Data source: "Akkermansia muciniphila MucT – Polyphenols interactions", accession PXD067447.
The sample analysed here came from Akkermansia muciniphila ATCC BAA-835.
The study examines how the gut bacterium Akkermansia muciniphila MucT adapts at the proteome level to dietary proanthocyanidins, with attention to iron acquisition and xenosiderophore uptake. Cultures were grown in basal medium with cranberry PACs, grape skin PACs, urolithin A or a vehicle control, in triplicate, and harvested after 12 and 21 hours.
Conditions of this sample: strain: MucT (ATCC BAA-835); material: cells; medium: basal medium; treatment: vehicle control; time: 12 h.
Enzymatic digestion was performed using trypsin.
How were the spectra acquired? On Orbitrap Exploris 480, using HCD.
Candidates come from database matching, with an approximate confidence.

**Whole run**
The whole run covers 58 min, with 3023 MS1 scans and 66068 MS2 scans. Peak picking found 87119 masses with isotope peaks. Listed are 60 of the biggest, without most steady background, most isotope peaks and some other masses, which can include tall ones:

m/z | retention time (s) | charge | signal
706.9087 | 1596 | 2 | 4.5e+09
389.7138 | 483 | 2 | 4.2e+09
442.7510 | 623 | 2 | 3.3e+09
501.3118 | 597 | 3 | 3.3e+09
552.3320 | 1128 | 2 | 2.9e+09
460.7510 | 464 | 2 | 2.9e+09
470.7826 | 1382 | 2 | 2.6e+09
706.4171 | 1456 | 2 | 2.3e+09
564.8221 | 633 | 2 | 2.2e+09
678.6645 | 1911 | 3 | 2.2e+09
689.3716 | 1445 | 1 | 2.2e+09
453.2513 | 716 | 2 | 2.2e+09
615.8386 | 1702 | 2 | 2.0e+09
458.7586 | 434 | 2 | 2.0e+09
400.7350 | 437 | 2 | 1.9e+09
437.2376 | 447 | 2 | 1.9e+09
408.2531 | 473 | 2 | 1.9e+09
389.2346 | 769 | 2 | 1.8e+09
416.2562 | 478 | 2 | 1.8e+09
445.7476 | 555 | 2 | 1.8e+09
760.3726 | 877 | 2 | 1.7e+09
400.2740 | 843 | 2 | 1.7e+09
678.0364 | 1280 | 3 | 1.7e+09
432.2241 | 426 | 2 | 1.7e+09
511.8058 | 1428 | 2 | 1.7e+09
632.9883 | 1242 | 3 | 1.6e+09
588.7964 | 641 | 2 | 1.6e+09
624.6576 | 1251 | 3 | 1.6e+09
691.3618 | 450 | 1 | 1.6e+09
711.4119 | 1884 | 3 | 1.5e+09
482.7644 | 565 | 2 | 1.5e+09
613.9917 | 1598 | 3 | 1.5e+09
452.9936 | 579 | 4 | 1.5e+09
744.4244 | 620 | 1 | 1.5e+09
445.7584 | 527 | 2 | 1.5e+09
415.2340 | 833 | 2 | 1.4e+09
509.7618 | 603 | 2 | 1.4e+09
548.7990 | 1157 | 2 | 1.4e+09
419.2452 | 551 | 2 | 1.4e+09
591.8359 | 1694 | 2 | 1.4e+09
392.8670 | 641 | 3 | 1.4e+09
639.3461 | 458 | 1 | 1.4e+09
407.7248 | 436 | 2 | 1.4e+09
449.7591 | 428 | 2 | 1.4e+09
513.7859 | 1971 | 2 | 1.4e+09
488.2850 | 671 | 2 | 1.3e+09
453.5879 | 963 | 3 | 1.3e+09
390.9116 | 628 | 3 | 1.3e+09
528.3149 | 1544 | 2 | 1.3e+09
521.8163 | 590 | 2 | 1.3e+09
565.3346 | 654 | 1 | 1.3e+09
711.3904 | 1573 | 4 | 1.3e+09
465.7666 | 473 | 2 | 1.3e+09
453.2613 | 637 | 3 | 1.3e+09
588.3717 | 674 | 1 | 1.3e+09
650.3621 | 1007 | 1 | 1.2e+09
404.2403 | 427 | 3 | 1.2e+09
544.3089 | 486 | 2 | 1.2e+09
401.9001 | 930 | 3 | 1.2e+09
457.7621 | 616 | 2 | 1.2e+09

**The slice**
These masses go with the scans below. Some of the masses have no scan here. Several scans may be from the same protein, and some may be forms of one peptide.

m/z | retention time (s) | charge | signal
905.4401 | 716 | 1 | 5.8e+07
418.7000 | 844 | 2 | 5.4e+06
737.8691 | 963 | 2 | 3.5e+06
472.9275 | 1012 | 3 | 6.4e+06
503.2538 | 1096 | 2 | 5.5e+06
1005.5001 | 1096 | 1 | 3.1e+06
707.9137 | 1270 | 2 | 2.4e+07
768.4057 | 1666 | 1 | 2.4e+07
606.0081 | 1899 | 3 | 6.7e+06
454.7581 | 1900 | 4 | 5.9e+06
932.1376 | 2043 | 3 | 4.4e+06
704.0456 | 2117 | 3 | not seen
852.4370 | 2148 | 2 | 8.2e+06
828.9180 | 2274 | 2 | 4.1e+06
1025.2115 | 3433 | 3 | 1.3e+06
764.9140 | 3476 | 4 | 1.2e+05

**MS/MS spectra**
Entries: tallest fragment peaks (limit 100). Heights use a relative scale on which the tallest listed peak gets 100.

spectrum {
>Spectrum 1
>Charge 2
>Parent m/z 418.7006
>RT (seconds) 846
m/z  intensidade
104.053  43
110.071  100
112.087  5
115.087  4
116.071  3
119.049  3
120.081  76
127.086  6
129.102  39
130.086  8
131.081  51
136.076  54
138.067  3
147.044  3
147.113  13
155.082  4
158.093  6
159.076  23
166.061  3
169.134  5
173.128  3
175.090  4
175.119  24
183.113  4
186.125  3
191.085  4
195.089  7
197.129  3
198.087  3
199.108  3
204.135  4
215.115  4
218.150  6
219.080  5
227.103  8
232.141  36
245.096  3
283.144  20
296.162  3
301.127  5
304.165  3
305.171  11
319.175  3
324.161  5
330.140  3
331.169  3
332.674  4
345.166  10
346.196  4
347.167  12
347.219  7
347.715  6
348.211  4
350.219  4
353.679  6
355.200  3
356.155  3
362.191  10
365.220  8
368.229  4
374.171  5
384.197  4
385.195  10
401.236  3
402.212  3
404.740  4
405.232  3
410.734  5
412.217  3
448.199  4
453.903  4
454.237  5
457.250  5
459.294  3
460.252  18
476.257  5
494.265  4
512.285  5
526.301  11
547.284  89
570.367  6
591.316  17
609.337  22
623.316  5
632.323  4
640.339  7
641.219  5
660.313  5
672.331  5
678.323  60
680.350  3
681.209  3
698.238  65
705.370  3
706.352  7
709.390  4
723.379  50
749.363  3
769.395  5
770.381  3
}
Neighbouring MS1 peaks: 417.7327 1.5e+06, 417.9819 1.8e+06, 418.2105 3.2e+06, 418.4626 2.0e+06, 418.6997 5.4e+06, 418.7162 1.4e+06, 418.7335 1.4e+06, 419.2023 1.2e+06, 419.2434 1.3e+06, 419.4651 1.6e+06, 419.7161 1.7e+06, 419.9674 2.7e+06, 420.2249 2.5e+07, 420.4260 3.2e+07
Fragment ions:
| m/z | ion |
|---|---|
| 104.05 | imm(M) |
| 112.09 | imm(R-NH3) |
| 131.08 | a2 |
| 158.09 | y1-NH3 |
| 159.08 | b2 |
| 175.12 | y1 |
| 215.12 | y2-NH3 |
| 232.14 | y2 |
| 330.14 | y3-NH3 |
| 347.17 | y3 |
| 460.25 | y4 |
| 547.28 | y5 |
| 660.31 | y6-H2O |
| 678.32 | y6 |
| 749.36 | y7 |
Proposed sequence: SAMSLDGR
Confidence in the match: high
Not ruled out: none close
From: Riboflavin biosynthesis protein RibD (Amuc_0813, B2UQB1)

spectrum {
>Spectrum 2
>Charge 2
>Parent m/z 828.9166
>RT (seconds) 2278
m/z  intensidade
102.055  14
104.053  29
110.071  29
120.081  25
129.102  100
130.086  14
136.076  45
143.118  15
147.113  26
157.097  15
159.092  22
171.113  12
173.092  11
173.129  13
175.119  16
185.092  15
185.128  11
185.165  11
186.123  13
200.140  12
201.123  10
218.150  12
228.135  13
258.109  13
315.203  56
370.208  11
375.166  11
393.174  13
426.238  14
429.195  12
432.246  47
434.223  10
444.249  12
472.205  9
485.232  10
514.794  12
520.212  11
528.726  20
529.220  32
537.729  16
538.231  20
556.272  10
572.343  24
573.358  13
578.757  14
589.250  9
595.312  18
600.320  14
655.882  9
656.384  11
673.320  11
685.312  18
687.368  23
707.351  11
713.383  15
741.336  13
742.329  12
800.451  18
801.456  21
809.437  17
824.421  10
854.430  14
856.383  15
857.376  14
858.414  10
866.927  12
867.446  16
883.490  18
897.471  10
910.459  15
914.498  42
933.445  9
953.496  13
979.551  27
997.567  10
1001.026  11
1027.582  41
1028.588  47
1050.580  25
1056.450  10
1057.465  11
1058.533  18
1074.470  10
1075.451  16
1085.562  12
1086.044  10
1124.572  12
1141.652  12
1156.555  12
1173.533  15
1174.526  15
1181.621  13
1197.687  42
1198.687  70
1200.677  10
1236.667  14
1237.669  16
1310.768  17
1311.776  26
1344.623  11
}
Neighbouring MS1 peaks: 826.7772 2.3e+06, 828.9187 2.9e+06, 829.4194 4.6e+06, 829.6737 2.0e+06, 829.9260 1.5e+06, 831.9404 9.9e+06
Fragment ions:
| m/z | ion |
|---|---|
| 102.06 | a1 |
| 129.10 | y1-H2O |
| 130.09 | y1-NH3 |
| 136.08 | imm(Y) |
| 147.11 | y1 |
| 159.09 | imm(W) |
| 173.09 | a2 |
| 258.11 | b3 |
| 432.25 | y4 |
| 589.25 | b5-H2O |
| 595.31 | y5 |
| 809.44 | y7 |
| 979.55 | y9 |
| 1050.58 | y10 |
| 1236.67 | y11 |
| 1237.67 | y11 13C |
Proposed sequence: EAGYWAGLTLYPTSK
Confidence in the match: high
Not ruled out: none close
From: TatD-related deoxyribonuclease (Amuc_0988, B2UQT2)

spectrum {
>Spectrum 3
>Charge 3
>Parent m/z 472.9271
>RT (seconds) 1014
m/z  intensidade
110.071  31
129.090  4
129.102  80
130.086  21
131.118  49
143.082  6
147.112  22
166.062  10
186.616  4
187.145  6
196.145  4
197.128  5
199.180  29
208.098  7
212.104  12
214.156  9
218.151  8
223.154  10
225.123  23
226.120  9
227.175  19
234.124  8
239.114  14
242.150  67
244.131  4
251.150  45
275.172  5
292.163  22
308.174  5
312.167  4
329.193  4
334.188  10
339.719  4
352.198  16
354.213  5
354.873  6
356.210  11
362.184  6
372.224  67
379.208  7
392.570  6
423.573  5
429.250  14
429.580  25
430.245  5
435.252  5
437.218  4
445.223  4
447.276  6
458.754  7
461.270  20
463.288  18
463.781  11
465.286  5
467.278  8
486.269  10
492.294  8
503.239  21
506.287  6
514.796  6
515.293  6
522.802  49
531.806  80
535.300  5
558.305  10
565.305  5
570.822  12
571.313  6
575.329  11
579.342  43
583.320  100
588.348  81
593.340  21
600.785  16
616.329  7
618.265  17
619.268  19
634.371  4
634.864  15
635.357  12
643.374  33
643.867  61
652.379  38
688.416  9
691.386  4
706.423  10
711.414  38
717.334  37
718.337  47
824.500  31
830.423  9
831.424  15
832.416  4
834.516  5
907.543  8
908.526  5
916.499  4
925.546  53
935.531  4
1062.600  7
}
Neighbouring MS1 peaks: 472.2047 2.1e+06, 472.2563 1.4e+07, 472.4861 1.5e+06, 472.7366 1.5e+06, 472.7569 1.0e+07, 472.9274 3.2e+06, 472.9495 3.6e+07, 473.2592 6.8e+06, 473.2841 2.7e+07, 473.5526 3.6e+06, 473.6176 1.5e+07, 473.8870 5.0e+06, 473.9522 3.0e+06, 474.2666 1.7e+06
Fragment ions: nothing assigned
Proposed sequence: unidentified
Several fragments fit a peptide of similar m/z: LQLHTIKPNPGAK (3+, m/z 472.95): y1 147.11, y2 218.15, b2 242.15, y3 275.17, y4 372.22, y5 486.27, b4 492.29, y6 583.32, b5 593.34, b6 706.42, y7 711.41, y8 824.50, b7 834.52, y9 925.55, y10 1062.60

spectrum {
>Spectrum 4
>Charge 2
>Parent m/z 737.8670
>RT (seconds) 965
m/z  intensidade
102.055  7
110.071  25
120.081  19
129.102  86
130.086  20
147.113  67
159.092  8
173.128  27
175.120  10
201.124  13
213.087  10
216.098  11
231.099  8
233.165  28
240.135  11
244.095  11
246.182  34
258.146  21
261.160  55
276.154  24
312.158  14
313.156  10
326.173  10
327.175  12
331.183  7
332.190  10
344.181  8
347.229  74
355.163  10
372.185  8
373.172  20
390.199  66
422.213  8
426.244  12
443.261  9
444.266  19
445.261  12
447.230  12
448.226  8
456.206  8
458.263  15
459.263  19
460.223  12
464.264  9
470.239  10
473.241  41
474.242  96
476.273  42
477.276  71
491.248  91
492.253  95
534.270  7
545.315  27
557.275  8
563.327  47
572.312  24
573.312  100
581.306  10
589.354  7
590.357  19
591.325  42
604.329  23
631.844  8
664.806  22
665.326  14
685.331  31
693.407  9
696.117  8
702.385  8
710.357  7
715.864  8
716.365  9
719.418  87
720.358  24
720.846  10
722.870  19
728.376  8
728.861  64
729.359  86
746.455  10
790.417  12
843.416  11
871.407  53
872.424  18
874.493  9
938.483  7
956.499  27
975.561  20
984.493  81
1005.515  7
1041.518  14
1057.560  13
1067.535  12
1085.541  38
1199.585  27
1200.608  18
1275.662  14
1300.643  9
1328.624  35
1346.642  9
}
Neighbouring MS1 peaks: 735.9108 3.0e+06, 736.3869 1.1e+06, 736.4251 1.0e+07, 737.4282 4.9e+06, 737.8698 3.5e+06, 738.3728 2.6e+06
Fragment ions:
| m/z | ion |
|---|---|
| 102.06 | imm(E) |
| 129.10 | y1-H2O |
| 130.09 | y1-NH3 |
| 147.11 | y1 |
| 159.09 | imm(W) |
| 258.15 | y2-H2O |
| 276.15 | y2 |
| 372.19 | y3-H2O |
| 373.17 | y3-NH3 |
| 390.20 | y3 |
| 470.24 | b4 |
| 473.24 | y4-H2O |
| 491.25 | y4 |
| 534.27 | b9-H2O++ |
| 557.28 | b5 |
| 581.31 | y9++ |
| 604.33 | y5 |
| 664.81 | b11++ |
| 685.33 | b6 |
| 728.86 | prec-H2O++ |
| 729.36 | prec-NH3++ |
| 790.42 | y6 |
| 843.42 | a7 |
| 871.41 | b7 |
| 956.50 | a8 |
| 984.49 | b8 |
| 1005.52 | y8 |
| 1067.54 | b9-H2O |
| 1085.54 | b9 |
| 1199.59 | b10 |
| 1328.62 | b11 |
Proposed sequence: SPERSQWLTNEK
Confidence in the match: high
Not ruled out: none close
From: Riboflavin biosynthesis protein RibD (Amuc_0813, B2UQB1)

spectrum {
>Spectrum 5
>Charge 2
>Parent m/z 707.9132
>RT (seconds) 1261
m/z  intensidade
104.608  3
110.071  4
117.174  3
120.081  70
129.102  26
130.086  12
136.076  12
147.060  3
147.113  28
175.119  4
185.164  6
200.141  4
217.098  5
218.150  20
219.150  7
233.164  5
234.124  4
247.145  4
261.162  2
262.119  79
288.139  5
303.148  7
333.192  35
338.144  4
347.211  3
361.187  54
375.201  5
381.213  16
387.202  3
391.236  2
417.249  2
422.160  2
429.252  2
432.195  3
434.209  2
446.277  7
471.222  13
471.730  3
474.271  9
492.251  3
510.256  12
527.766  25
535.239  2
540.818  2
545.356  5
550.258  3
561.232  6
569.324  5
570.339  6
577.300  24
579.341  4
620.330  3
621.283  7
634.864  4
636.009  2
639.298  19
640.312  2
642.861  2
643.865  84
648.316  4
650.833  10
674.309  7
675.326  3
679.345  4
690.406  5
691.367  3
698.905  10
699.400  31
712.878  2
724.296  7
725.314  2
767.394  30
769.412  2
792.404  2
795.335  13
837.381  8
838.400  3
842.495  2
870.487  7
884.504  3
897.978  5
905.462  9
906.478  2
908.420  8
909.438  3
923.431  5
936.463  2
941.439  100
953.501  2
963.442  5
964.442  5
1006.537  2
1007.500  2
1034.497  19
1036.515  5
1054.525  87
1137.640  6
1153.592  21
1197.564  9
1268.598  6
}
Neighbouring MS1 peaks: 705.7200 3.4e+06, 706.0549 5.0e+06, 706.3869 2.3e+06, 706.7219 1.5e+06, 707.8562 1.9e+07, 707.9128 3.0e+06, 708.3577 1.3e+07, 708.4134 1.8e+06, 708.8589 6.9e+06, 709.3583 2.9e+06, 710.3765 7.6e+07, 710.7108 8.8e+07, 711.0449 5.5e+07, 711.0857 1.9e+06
Fragment ions: nothing assigned
Proposed sequence: unidentified

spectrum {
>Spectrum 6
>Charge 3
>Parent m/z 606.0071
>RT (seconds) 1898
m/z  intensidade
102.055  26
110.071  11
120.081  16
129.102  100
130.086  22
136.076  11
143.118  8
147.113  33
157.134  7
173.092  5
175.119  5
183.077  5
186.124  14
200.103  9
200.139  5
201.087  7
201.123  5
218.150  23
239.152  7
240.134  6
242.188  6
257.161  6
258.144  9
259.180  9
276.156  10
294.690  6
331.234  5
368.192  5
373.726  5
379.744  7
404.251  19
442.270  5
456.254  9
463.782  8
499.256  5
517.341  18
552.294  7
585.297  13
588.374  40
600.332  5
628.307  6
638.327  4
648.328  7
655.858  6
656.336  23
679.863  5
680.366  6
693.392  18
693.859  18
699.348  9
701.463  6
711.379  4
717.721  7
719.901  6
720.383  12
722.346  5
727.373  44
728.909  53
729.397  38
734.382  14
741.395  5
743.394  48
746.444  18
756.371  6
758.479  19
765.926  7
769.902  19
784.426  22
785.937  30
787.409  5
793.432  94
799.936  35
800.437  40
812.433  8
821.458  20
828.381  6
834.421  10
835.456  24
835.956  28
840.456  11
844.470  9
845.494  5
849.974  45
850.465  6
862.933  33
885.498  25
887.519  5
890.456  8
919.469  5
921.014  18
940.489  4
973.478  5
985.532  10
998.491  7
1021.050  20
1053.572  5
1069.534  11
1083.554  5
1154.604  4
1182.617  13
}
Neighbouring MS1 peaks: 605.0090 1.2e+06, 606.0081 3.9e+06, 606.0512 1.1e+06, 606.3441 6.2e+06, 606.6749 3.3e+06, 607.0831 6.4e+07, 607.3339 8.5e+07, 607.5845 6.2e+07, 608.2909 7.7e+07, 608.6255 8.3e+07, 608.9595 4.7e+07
Fragment ions:
| m/z | ion |
|---|---|
| 102.06 | imm(E) |
| 120.08 | imm(F) |
| 129.10 | y1-H2O |
| 130.09 | y1-NH3 |
| 147.11 | y1 |
| 200.14 | y2-H2O |
| 201.12 | y2-NH3 |
| 218.15 | y2 |
| 331.23 | y3 |
| 463.78 | y8++ |
| 552.29 | b9++ |
| 600.33 | prec-NH3+++ |
| 648.33 | b5 |
| 693.86 | b11++ |
| 734.38 | b12-H2O++ |
| 743.39 | b12++ |
| 799.94 | b13++ |
| 800.44 | b13++ 13C |
| 835.46 | b14++ |
| 835.96 | b14++ 13C |
| 890.46 | b7 |
| 1182.62 | b10-H2O |
Proposed sequence: FRVNMLEGRPWVIAK
Confidence in the match: high
Not ruled out: none close
From: Riboflavin biosynthesis protein RibD (Amuc_0813, B2UQB1)

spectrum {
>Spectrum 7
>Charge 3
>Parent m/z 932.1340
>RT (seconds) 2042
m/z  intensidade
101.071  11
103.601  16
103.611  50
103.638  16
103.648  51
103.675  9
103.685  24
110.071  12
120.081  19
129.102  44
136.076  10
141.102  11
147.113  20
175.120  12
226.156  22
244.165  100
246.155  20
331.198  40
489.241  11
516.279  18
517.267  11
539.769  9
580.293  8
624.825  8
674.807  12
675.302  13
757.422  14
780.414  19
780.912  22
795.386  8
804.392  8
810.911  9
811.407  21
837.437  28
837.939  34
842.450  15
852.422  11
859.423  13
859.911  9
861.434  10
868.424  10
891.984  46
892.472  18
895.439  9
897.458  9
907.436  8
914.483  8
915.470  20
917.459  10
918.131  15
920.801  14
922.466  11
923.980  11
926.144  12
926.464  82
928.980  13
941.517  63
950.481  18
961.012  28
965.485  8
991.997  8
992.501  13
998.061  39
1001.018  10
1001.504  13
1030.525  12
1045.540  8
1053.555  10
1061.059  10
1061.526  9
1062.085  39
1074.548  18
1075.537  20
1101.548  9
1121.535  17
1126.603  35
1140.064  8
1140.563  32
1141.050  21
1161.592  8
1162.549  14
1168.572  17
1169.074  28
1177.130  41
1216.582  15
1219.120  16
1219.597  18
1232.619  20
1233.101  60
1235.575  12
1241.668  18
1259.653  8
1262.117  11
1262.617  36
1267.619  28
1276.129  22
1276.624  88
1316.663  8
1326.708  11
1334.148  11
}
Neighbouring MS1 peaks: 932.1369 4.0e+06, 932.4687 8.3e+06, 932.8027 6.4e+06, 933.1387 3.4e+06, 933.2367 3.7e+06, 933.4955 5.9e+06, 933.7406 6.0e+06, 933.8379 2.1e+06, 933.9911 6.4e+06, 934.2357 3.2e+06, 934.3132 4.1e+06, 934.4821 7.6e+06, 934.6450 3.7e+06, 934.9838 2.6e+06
Fragment ions:
| m/z | ion |
|---|---|
| 101.07 | imm(Q) |
| 120.08 | imm(F) |
| 129.10 | y1-H2O |
| 147.11 | y1 |
| 226.16 | y2-H2O |
| 244.17 | y2 |
| 331.20 | y3 |
| 516.28 | y5 |
| 780.41 | b13++ |
| 780.91 | b13++ 13C |
| 837.44 | b14++ |
| 837.94 | b14++ 13C |
| 852.42 | y15++ |
| 895.44 | y8 |
| 926.14 | prec-H2O+++ |
| 926.46 | prec-NH3+++ |
| 950.48 | b16++ |
| 992.00 | b17-H2O++ |
| 992.50 | b17-NH3++ |
| 1001.02 | b17++ |
| 1045.54 | y18++ |
| 1074.55 | b18++ |
| 1101.55 | y19-NH3++ |
| 1121.54 | y10 |
| 1140.06 | b19++ |
| 1168.57 | b20++ |
| 1169.07 | b20++ 13C |
| 1232.62 | b21++ |
| 1235.58 | y11 |
| 1267.62 | b22-NH3++ |
| 1276.13 | b22++ |
Proposed sequence: GFSRQETERLLLENPETFMGQSPK
Confidence in the match: high
Not ruled out: none close
From: TatD-related deoxyribonuclease (Amuc_0988, B2UQT2)

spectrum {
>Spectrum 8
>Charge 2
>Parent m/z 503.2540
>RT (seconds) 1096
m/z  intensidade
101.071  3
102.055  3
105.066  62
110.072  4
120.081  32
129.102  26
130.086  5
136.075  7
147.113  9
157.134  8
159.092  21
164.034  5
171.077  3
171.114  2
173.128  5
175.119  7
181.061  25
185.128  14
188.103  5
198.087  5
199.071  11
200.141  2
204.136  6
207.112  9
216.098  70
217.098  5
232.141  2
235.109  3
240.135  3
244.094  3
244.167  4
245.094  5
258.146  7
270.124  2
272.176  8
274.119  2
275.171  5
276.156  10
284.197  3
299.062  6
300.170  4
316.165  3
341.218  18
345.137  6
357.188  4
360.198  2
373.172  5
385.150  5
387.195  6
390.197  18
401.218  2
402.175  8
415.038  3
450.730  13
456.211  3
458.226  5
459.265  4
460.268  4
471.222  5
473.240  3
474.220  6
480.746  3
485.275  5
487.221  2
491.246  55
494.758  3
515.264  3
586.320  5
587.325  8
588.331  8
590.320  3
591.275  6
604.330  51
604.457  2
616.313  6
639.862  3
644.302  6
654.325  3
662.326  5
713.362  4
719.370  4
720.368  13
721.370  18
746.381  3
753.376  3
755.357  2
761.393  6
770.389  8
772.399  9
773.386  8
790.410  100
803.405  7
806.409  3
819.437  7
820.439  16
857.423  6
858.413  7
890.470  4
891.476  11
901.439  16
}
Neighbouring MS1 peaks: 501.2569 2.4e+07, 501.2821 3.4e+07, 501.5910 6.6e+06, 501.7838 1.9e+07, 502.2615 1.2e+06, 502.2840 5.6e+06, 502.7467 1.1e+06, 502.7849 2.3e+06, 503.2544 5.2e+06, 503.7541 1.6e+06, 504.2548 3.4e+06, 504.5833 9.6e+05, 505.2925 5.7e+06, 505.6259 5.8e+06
Relative to scan 4, the neutral mass is about 469.23 Da lighter. The peaks in common include scan 4's y1, y2, y3, y4, y5 and y6. Moved by the same mass: scan 4's b6 to 216.10 (b2 here), b7 to 402.18 (b3 here), b8 to 515.26 (b4 here), b9 to 616.31 (b5 here).
Fragment ions:
| m/z | ion |
|---|---|
| 101.07 | imm(Q) |
| 102.06 | imm(E) |
| 129.10 | y1-H2O |
| 130.09 | y1-NH3 |
| 147.11 | y1 |
| 159.09 | imm(W) |
| 188.10 | a2 |
| 198.09 | b2-H2O |
| 199.07 | b2-NH3 |
| 216.10 | b2 |
| 217.10 | b2 13C |
| 244.09 | internal NE |
| 258.15 | y2-H2O |
| 272.18 | internal WL-CO |
| 276.16 | y2 |
| 300.17 | internal WL |
| 345.14 | internal TNE |
| 373.17 | y3-NH3 |
| 385.15 | b3-NH3 |
| 387.20 | y6-NH3++ |
| 390.20 | y3 |
| 401.22 | internal WLT |
| 402.18 | b3 |
| 450.73 | y7-H2O++ |
| 458.23 | internal LTNE |
| 473.24 | y4-H2O |
| 474.22 | y4-NH3 |
| 491.25 | y4 |
| 515.26 | b4 |
| 586.32 | y5-H2O |
| 604.33 | y5 |
| 616.31 | b5 |
| 772.40 | y6-H2O |
| 773.39 | y6-NH3 |
| 790.41 | y6 |
| 901.44 | y7-NH3 |
Proposed sequence: SQWLTNEK
Confidence in the match: high
Not ruled out: none close
From: Riboflavin biosynthesis protein RibD (Amuc_0813, B2UQB1)

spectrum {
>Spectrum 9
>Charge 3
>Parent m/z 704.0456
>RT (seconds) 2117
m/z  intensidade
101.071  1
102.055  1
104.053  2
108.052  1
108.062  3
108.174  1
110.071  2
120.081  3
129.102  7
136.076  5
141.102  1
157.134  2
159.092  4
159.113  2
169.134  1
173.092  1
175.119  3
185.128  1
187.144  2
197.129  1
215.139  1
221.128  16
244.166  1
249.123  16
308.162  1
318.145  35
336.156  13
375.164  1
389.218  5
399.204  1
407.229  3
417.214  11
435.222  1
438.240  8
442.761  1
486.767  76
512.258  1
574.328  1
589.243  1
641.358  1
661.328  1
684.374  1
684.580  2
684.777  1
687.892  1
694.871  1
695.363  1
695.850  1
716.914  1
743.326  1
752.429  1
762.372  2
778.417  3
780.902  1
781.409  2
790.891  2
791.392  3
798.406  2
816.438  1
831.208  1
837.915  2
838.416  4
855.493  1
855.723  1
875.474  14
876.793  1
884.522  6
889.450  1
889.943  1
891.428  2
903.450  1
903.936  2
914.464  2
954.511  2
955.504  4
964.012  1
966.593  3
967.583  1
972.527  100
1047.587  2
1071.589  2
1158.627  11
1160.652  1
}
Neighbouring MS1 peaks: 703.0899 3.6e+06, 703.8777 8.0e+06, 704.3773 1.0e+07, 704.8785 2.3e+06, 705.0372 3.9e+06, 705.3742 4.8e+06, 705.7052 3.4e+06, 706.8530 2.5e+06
Fragment ions:
| m/z | ion |
|---|---|
| 102.06 | a1 |
| 129.10 | y1-H2O |
| 136.08 | imm(Y) |
| 159.09 | imm(W) |
| 173.09 | a2 |
| 244.17 | y2 |
| 442.76 | y8++ |
| 589.24 | b5-H2O |
| 687.89 | y12++ |
| 884.52 | y8 |
| 1047.59 | y9 |
| 1160.65 | y10 |
Proposed sequence: EAGYWAGLTLYPTSKLNPK with an M+1 precursor
Confidence in the match: low
Not ruled out: none close
From: TatD-related deoxyribonuclease (Amuc_0988, B2UQT2), if the peptide is right

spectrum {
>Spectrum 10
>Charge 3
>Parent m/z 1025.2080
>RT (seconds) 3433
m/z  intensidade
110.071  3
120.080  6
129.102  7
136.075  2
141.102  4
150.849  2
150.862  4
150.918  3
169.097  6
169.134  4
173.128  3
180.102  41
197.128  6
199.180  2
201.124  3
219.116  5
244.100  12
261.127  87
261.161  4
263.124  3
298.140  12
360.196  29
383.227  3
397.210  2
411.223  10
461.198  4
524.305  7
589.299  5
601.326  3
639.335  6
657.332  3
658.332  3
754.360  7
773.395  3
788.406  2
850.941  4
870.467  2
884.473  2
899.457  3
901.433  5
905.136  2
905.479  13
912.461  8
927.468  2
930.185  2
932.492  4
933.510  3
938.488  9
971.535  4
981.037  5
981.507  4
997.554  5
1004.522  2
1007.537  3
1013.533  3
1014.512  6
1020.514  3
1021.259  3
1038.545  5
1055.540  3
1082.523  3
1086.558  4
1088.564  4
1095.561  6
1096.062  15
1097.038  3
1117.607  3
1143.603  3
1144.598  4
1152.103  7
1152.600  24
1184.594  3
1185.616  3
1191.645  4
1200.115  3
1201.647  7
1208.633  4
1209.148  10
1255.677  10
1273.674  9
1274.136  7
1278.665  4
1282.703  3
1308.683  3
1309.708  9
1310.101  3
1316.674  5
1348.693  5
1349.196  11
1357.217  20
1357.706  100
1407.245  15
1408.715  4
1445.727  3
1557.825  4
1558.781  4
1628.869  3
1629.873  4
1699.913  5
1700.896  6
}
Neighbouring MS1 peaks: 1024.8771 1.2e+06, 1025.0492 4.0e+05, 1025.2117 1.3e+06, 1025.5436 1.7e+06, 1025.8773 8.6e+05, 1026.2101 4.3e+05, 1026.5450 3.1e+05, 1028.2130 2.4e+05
Fragment ions:
| m/z | ion |
|---|---|
| 120.08 | imm(F) |
| 141.10 | internal PA-CO |
| 169.10 | internal PA |
| 197.13 | b2-CH4SO |
| 261.13 | b2 |
| 261.16 | internal FI |
| 298.14 | internal PAE |
| 360.20 | b3 |
| 397.21 | internal VPAE |
| 411.22 | internal PAEI |
| 461.20 | y4 |
| 589.30 | y5 |
| 601.33 | y10++ |
| 639.34 | internal PAEILD |
| 657.33 | b6 |
| 850.94 | y15++ |
| 905.48 | y24+++ |
| 932.49 | y8 |
| 981.04 | y17++ |
| 1038.55 | y18++ |
| 1088.56 | y9 |
| 1095.56 | b10-H2O |
| 1096.06 | y19++ |
| 1143.60 | y20-H2O++ |
| 1152.60 | y20++ |
| 1200.12 | y21-H2O++ |
| 1201.65 | y10 |
| 1209.15 | y21++ |
| 1273.67 | y22++ |
| 1309.71 | b12-CH4SO |
| 1316.67 | y11 |
| 1348.69 | y24-H2O++ |
| 1349.20 | y24-NH3++ |
| 1357.71 | y24++ |
| 1407.25 | y25++ |
| 1445.73 | y12 |
| 1558.78 | y13 |
| 1628.87 | b15 |
| 1629.87 | y14 |
| 1700.90 | y15 |
Proposed sequence: IM(+15.99)VPAEILDDFIAALQ(+0.98)DIRETLKQQGE
Confidence in the match: fairly high
Not ruled out: none close
From: PUR-alpha/beta/gamma DNA/RNA-binding (Amuc_2038, B2UP77)

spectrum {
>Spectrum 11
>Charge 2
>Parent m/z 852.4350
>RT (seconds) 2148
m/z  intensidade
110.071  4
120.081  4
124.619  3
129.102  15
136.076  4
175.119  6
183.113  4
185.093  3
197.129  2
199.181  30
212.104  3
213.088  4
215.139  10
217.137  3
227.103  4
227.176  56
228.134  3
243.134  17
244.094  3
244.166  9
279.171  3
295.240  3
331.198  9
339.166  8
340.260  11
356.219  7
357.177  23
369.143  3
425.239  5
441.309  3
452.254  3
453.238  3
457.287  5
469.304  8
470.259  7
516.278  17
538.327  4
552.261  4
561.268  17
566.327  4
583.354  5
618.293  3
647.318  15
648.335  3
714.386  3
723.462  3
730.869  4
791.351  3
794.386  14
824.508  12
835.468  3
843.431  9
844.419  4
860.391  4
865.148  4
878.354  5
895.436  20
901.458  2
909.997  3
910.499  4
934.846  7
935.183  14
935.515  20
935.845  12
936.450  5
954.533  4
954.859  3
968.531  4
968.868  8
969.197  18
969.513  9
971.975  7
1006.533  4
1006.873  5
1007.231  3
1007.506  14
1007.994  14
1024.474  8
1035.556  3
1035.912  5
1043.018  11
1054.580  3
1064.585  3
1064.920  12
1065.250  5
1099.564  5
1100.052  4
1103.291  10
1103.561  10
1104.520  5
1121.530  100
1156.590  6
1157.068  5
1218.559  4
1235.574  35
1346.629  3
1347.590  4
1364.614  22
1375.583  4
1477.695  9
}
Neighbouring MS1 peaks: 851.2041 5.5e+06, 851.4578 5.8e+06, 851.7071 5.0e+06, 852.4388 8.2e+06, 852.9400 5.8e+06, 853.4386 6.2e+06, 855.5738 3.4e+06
Compared with scan 7, the neutral mass is about 1090.52 Da lighter. Shared peaks include scan 7's y2, y3, y5, y8, y10 and y11.
Fragment ions:
| m/z | ion |
|---|---|
| 120.08 | imm(F) |
| 129.10 | y1-H2O |
| 185.09 | internal SP |
| 199.18 | a2 |
| 212.10 | internal NP |
| 215.14 | internal LE-CO |
| 227.10 | internal PE |
| 227.18 | b2 |
| 243.13 | internal LE |
| 244.09 | internal EN |
| 244.17 | y2 |
| 331.20 | y3 |
| 339.17 | internal LEN-H2O |
| 340.26 | b3 |
| 356.22 | internal LLE |
| 357.18 | internal LEN |
| 441.31 | a4 |
| 469.30 | b4 |
| 470.26 | internal LLEN |
| 516.28 | y5 |
| 552.26 | y10-H2O++ |
| 561.27 | y10++ |
| 618.29 | y11++ |
| 647.32 | y6 |
| 794.39 | y7 |
| 843.43 | prec-H2O++ |
| 895.44 | y8 |
| 1024.47 | y9 |
| 1121.53 | y10 |
| 1235.57 | y11 |
| 1347.59 | y12-NH3 |
| 1364.61 | y12 |
| 1477.70 | y13 |
Proposed sequence: LLLENPETFMGQSPK
Confidence in the match: high
Not ruled out: none close
From: TatD-related deoxyribonuclease (Amuc_0988, B2UQT2)

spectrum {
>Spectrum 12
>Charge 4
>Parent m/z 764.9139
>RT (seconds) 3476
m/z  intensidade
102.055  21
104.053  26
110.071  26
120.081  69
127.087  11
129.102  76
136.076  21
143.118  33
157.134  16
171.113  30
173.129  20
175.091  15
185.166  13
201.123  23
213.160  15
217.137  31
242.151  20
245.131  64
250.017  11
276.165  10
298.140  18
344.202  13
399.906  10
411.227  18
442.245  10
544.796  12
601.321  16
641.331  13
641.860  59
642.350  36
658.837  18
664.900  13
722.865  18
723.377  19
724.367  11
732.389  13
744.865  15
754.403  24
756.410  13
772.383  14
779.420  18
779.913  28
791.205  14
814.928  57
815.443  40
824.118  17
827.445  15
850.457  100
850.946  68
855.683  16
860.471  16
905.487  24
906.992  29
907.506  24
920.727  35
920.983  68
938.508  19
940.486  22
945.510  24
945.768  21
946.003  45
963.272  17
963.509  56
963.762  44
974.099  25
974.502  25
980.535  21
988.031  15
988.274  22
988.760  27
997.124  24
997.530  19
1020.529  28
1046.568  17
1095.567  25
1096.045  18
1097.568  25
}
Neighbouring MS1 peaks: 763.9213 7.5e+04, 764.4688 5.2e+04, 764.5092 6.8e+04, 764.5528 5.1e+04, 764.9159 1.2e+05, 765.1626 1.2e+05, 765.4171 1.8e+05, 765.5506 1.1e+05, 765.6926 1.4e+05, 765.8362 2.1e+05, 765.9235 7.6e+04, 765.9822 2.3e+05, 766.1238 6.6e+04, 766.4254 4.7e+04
Fragment ions:
| m/z | ion |
|---|---|
| 102.06 | imm(E) |
| 104.05 | imm(M) |
| 120.08 | imm(F) |
| 217.14 | a2 |
| 245.13 | b2 |
| 298.14 | internal PAE |
| 344.20 | b3 |
| 544.80 | y9++ |
| 601.32 | y10++ |
| 641.33 | b6 |
| 658.84 | y11++ |
| 722.87 | y12++ |
| 754.40 | b7 |
| 779.42 | y13++ |
| 814.93 | y14++ |
| 850.46 | y15++ |
| 906.99 | y16++ |
| 980.54 | y17++ |
| 1095.57 | y19++ |
| 1097.57 | b10 |
Proposed sequence: IMVPAEILDDFIAALQDIRETLKQQGE
Confidence in the match: fairly high
Not ruled out: none close
From: PUR-alpha/beta/gamma DNA/RNA-binding (Amuc_2038, B2UP77)

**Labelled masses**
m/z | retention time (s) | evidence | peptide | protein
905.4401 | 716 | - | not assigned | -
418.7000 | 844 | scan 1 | SAMSLDGR | Riboflavin biosynthesis protein RibD (B2UQB1)
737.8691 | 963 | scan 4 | SPERSQWLTNEK | Riboflavin biosynthesis protein RibD (B2UQB1)
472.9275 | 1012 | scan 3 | not assigned | -
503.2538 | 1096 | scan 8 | SQWLTNEK | Riboflavin biosynthesis protein RibD (B2UQB1)
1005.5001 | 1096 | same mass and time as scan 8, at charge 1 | SQWLTNEK | Riboflavin biosynthesis protein RibD (B2UQB1)
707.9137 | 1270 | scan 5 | not assigned | -
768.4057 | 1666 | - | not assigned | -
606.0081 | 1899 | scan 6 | FRVNMLEGRPWVIAK | Riboflavin biosynthesis protein RibD (B2UQB1)
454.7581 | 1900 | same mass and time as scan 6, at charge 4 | FRVNMLEGRPWVIAK | Riboflavin biosynthesis protein RibD (B2UQB1)
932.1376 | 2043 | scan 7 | GFSRQETERLLLENPETFMGQSPK | TatD-related deoxyribonuclease (B2UQT2)
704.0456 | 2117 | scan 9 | EAGYWAGLTLYPTSKLNPK with an M+1 precursor (only a guess) | TatD-related deoxyribonuclease (B2UQT2), if the peptide is right
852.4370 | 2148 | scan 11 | LLLENPETFMGQSPK | TatD-related deoxyribonuclease (B2UQT2)
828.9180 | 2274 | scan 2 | EAGYWAGLTLYPTSK | TatD-related deoxyribonuclease (B2UQT2)
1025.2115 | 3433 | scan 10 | IM(+15.99)VPAEILDDFIAALQ(+0.98)DIRETLKQQGE | PUR-alpha/beta/gamma DNA/RNA-binding (B2UP77)
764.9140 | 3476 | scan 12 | IMVPAEILDDFIAALQDIRETLKQQGE | PUR-alpha/beta/gamma DNA/RNA-binding (B2UP77)

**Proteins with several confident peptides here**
- Scans 1, 4, 6 and 8: 4 peptides of Riboflavin biosynthesis protein RibD (Amuc_0813, B2UQB1). These scans cover residues 152-174 and 178-189 of its 356 residues.
- Scans 2, 7 and 11: 3 peptides of TatD-related deoxyribonuclease (Amuc_0988, B2UQT2). These scans cover residues 182-196 and 241-264 of its 271 residues. Scan 9 may belong here too.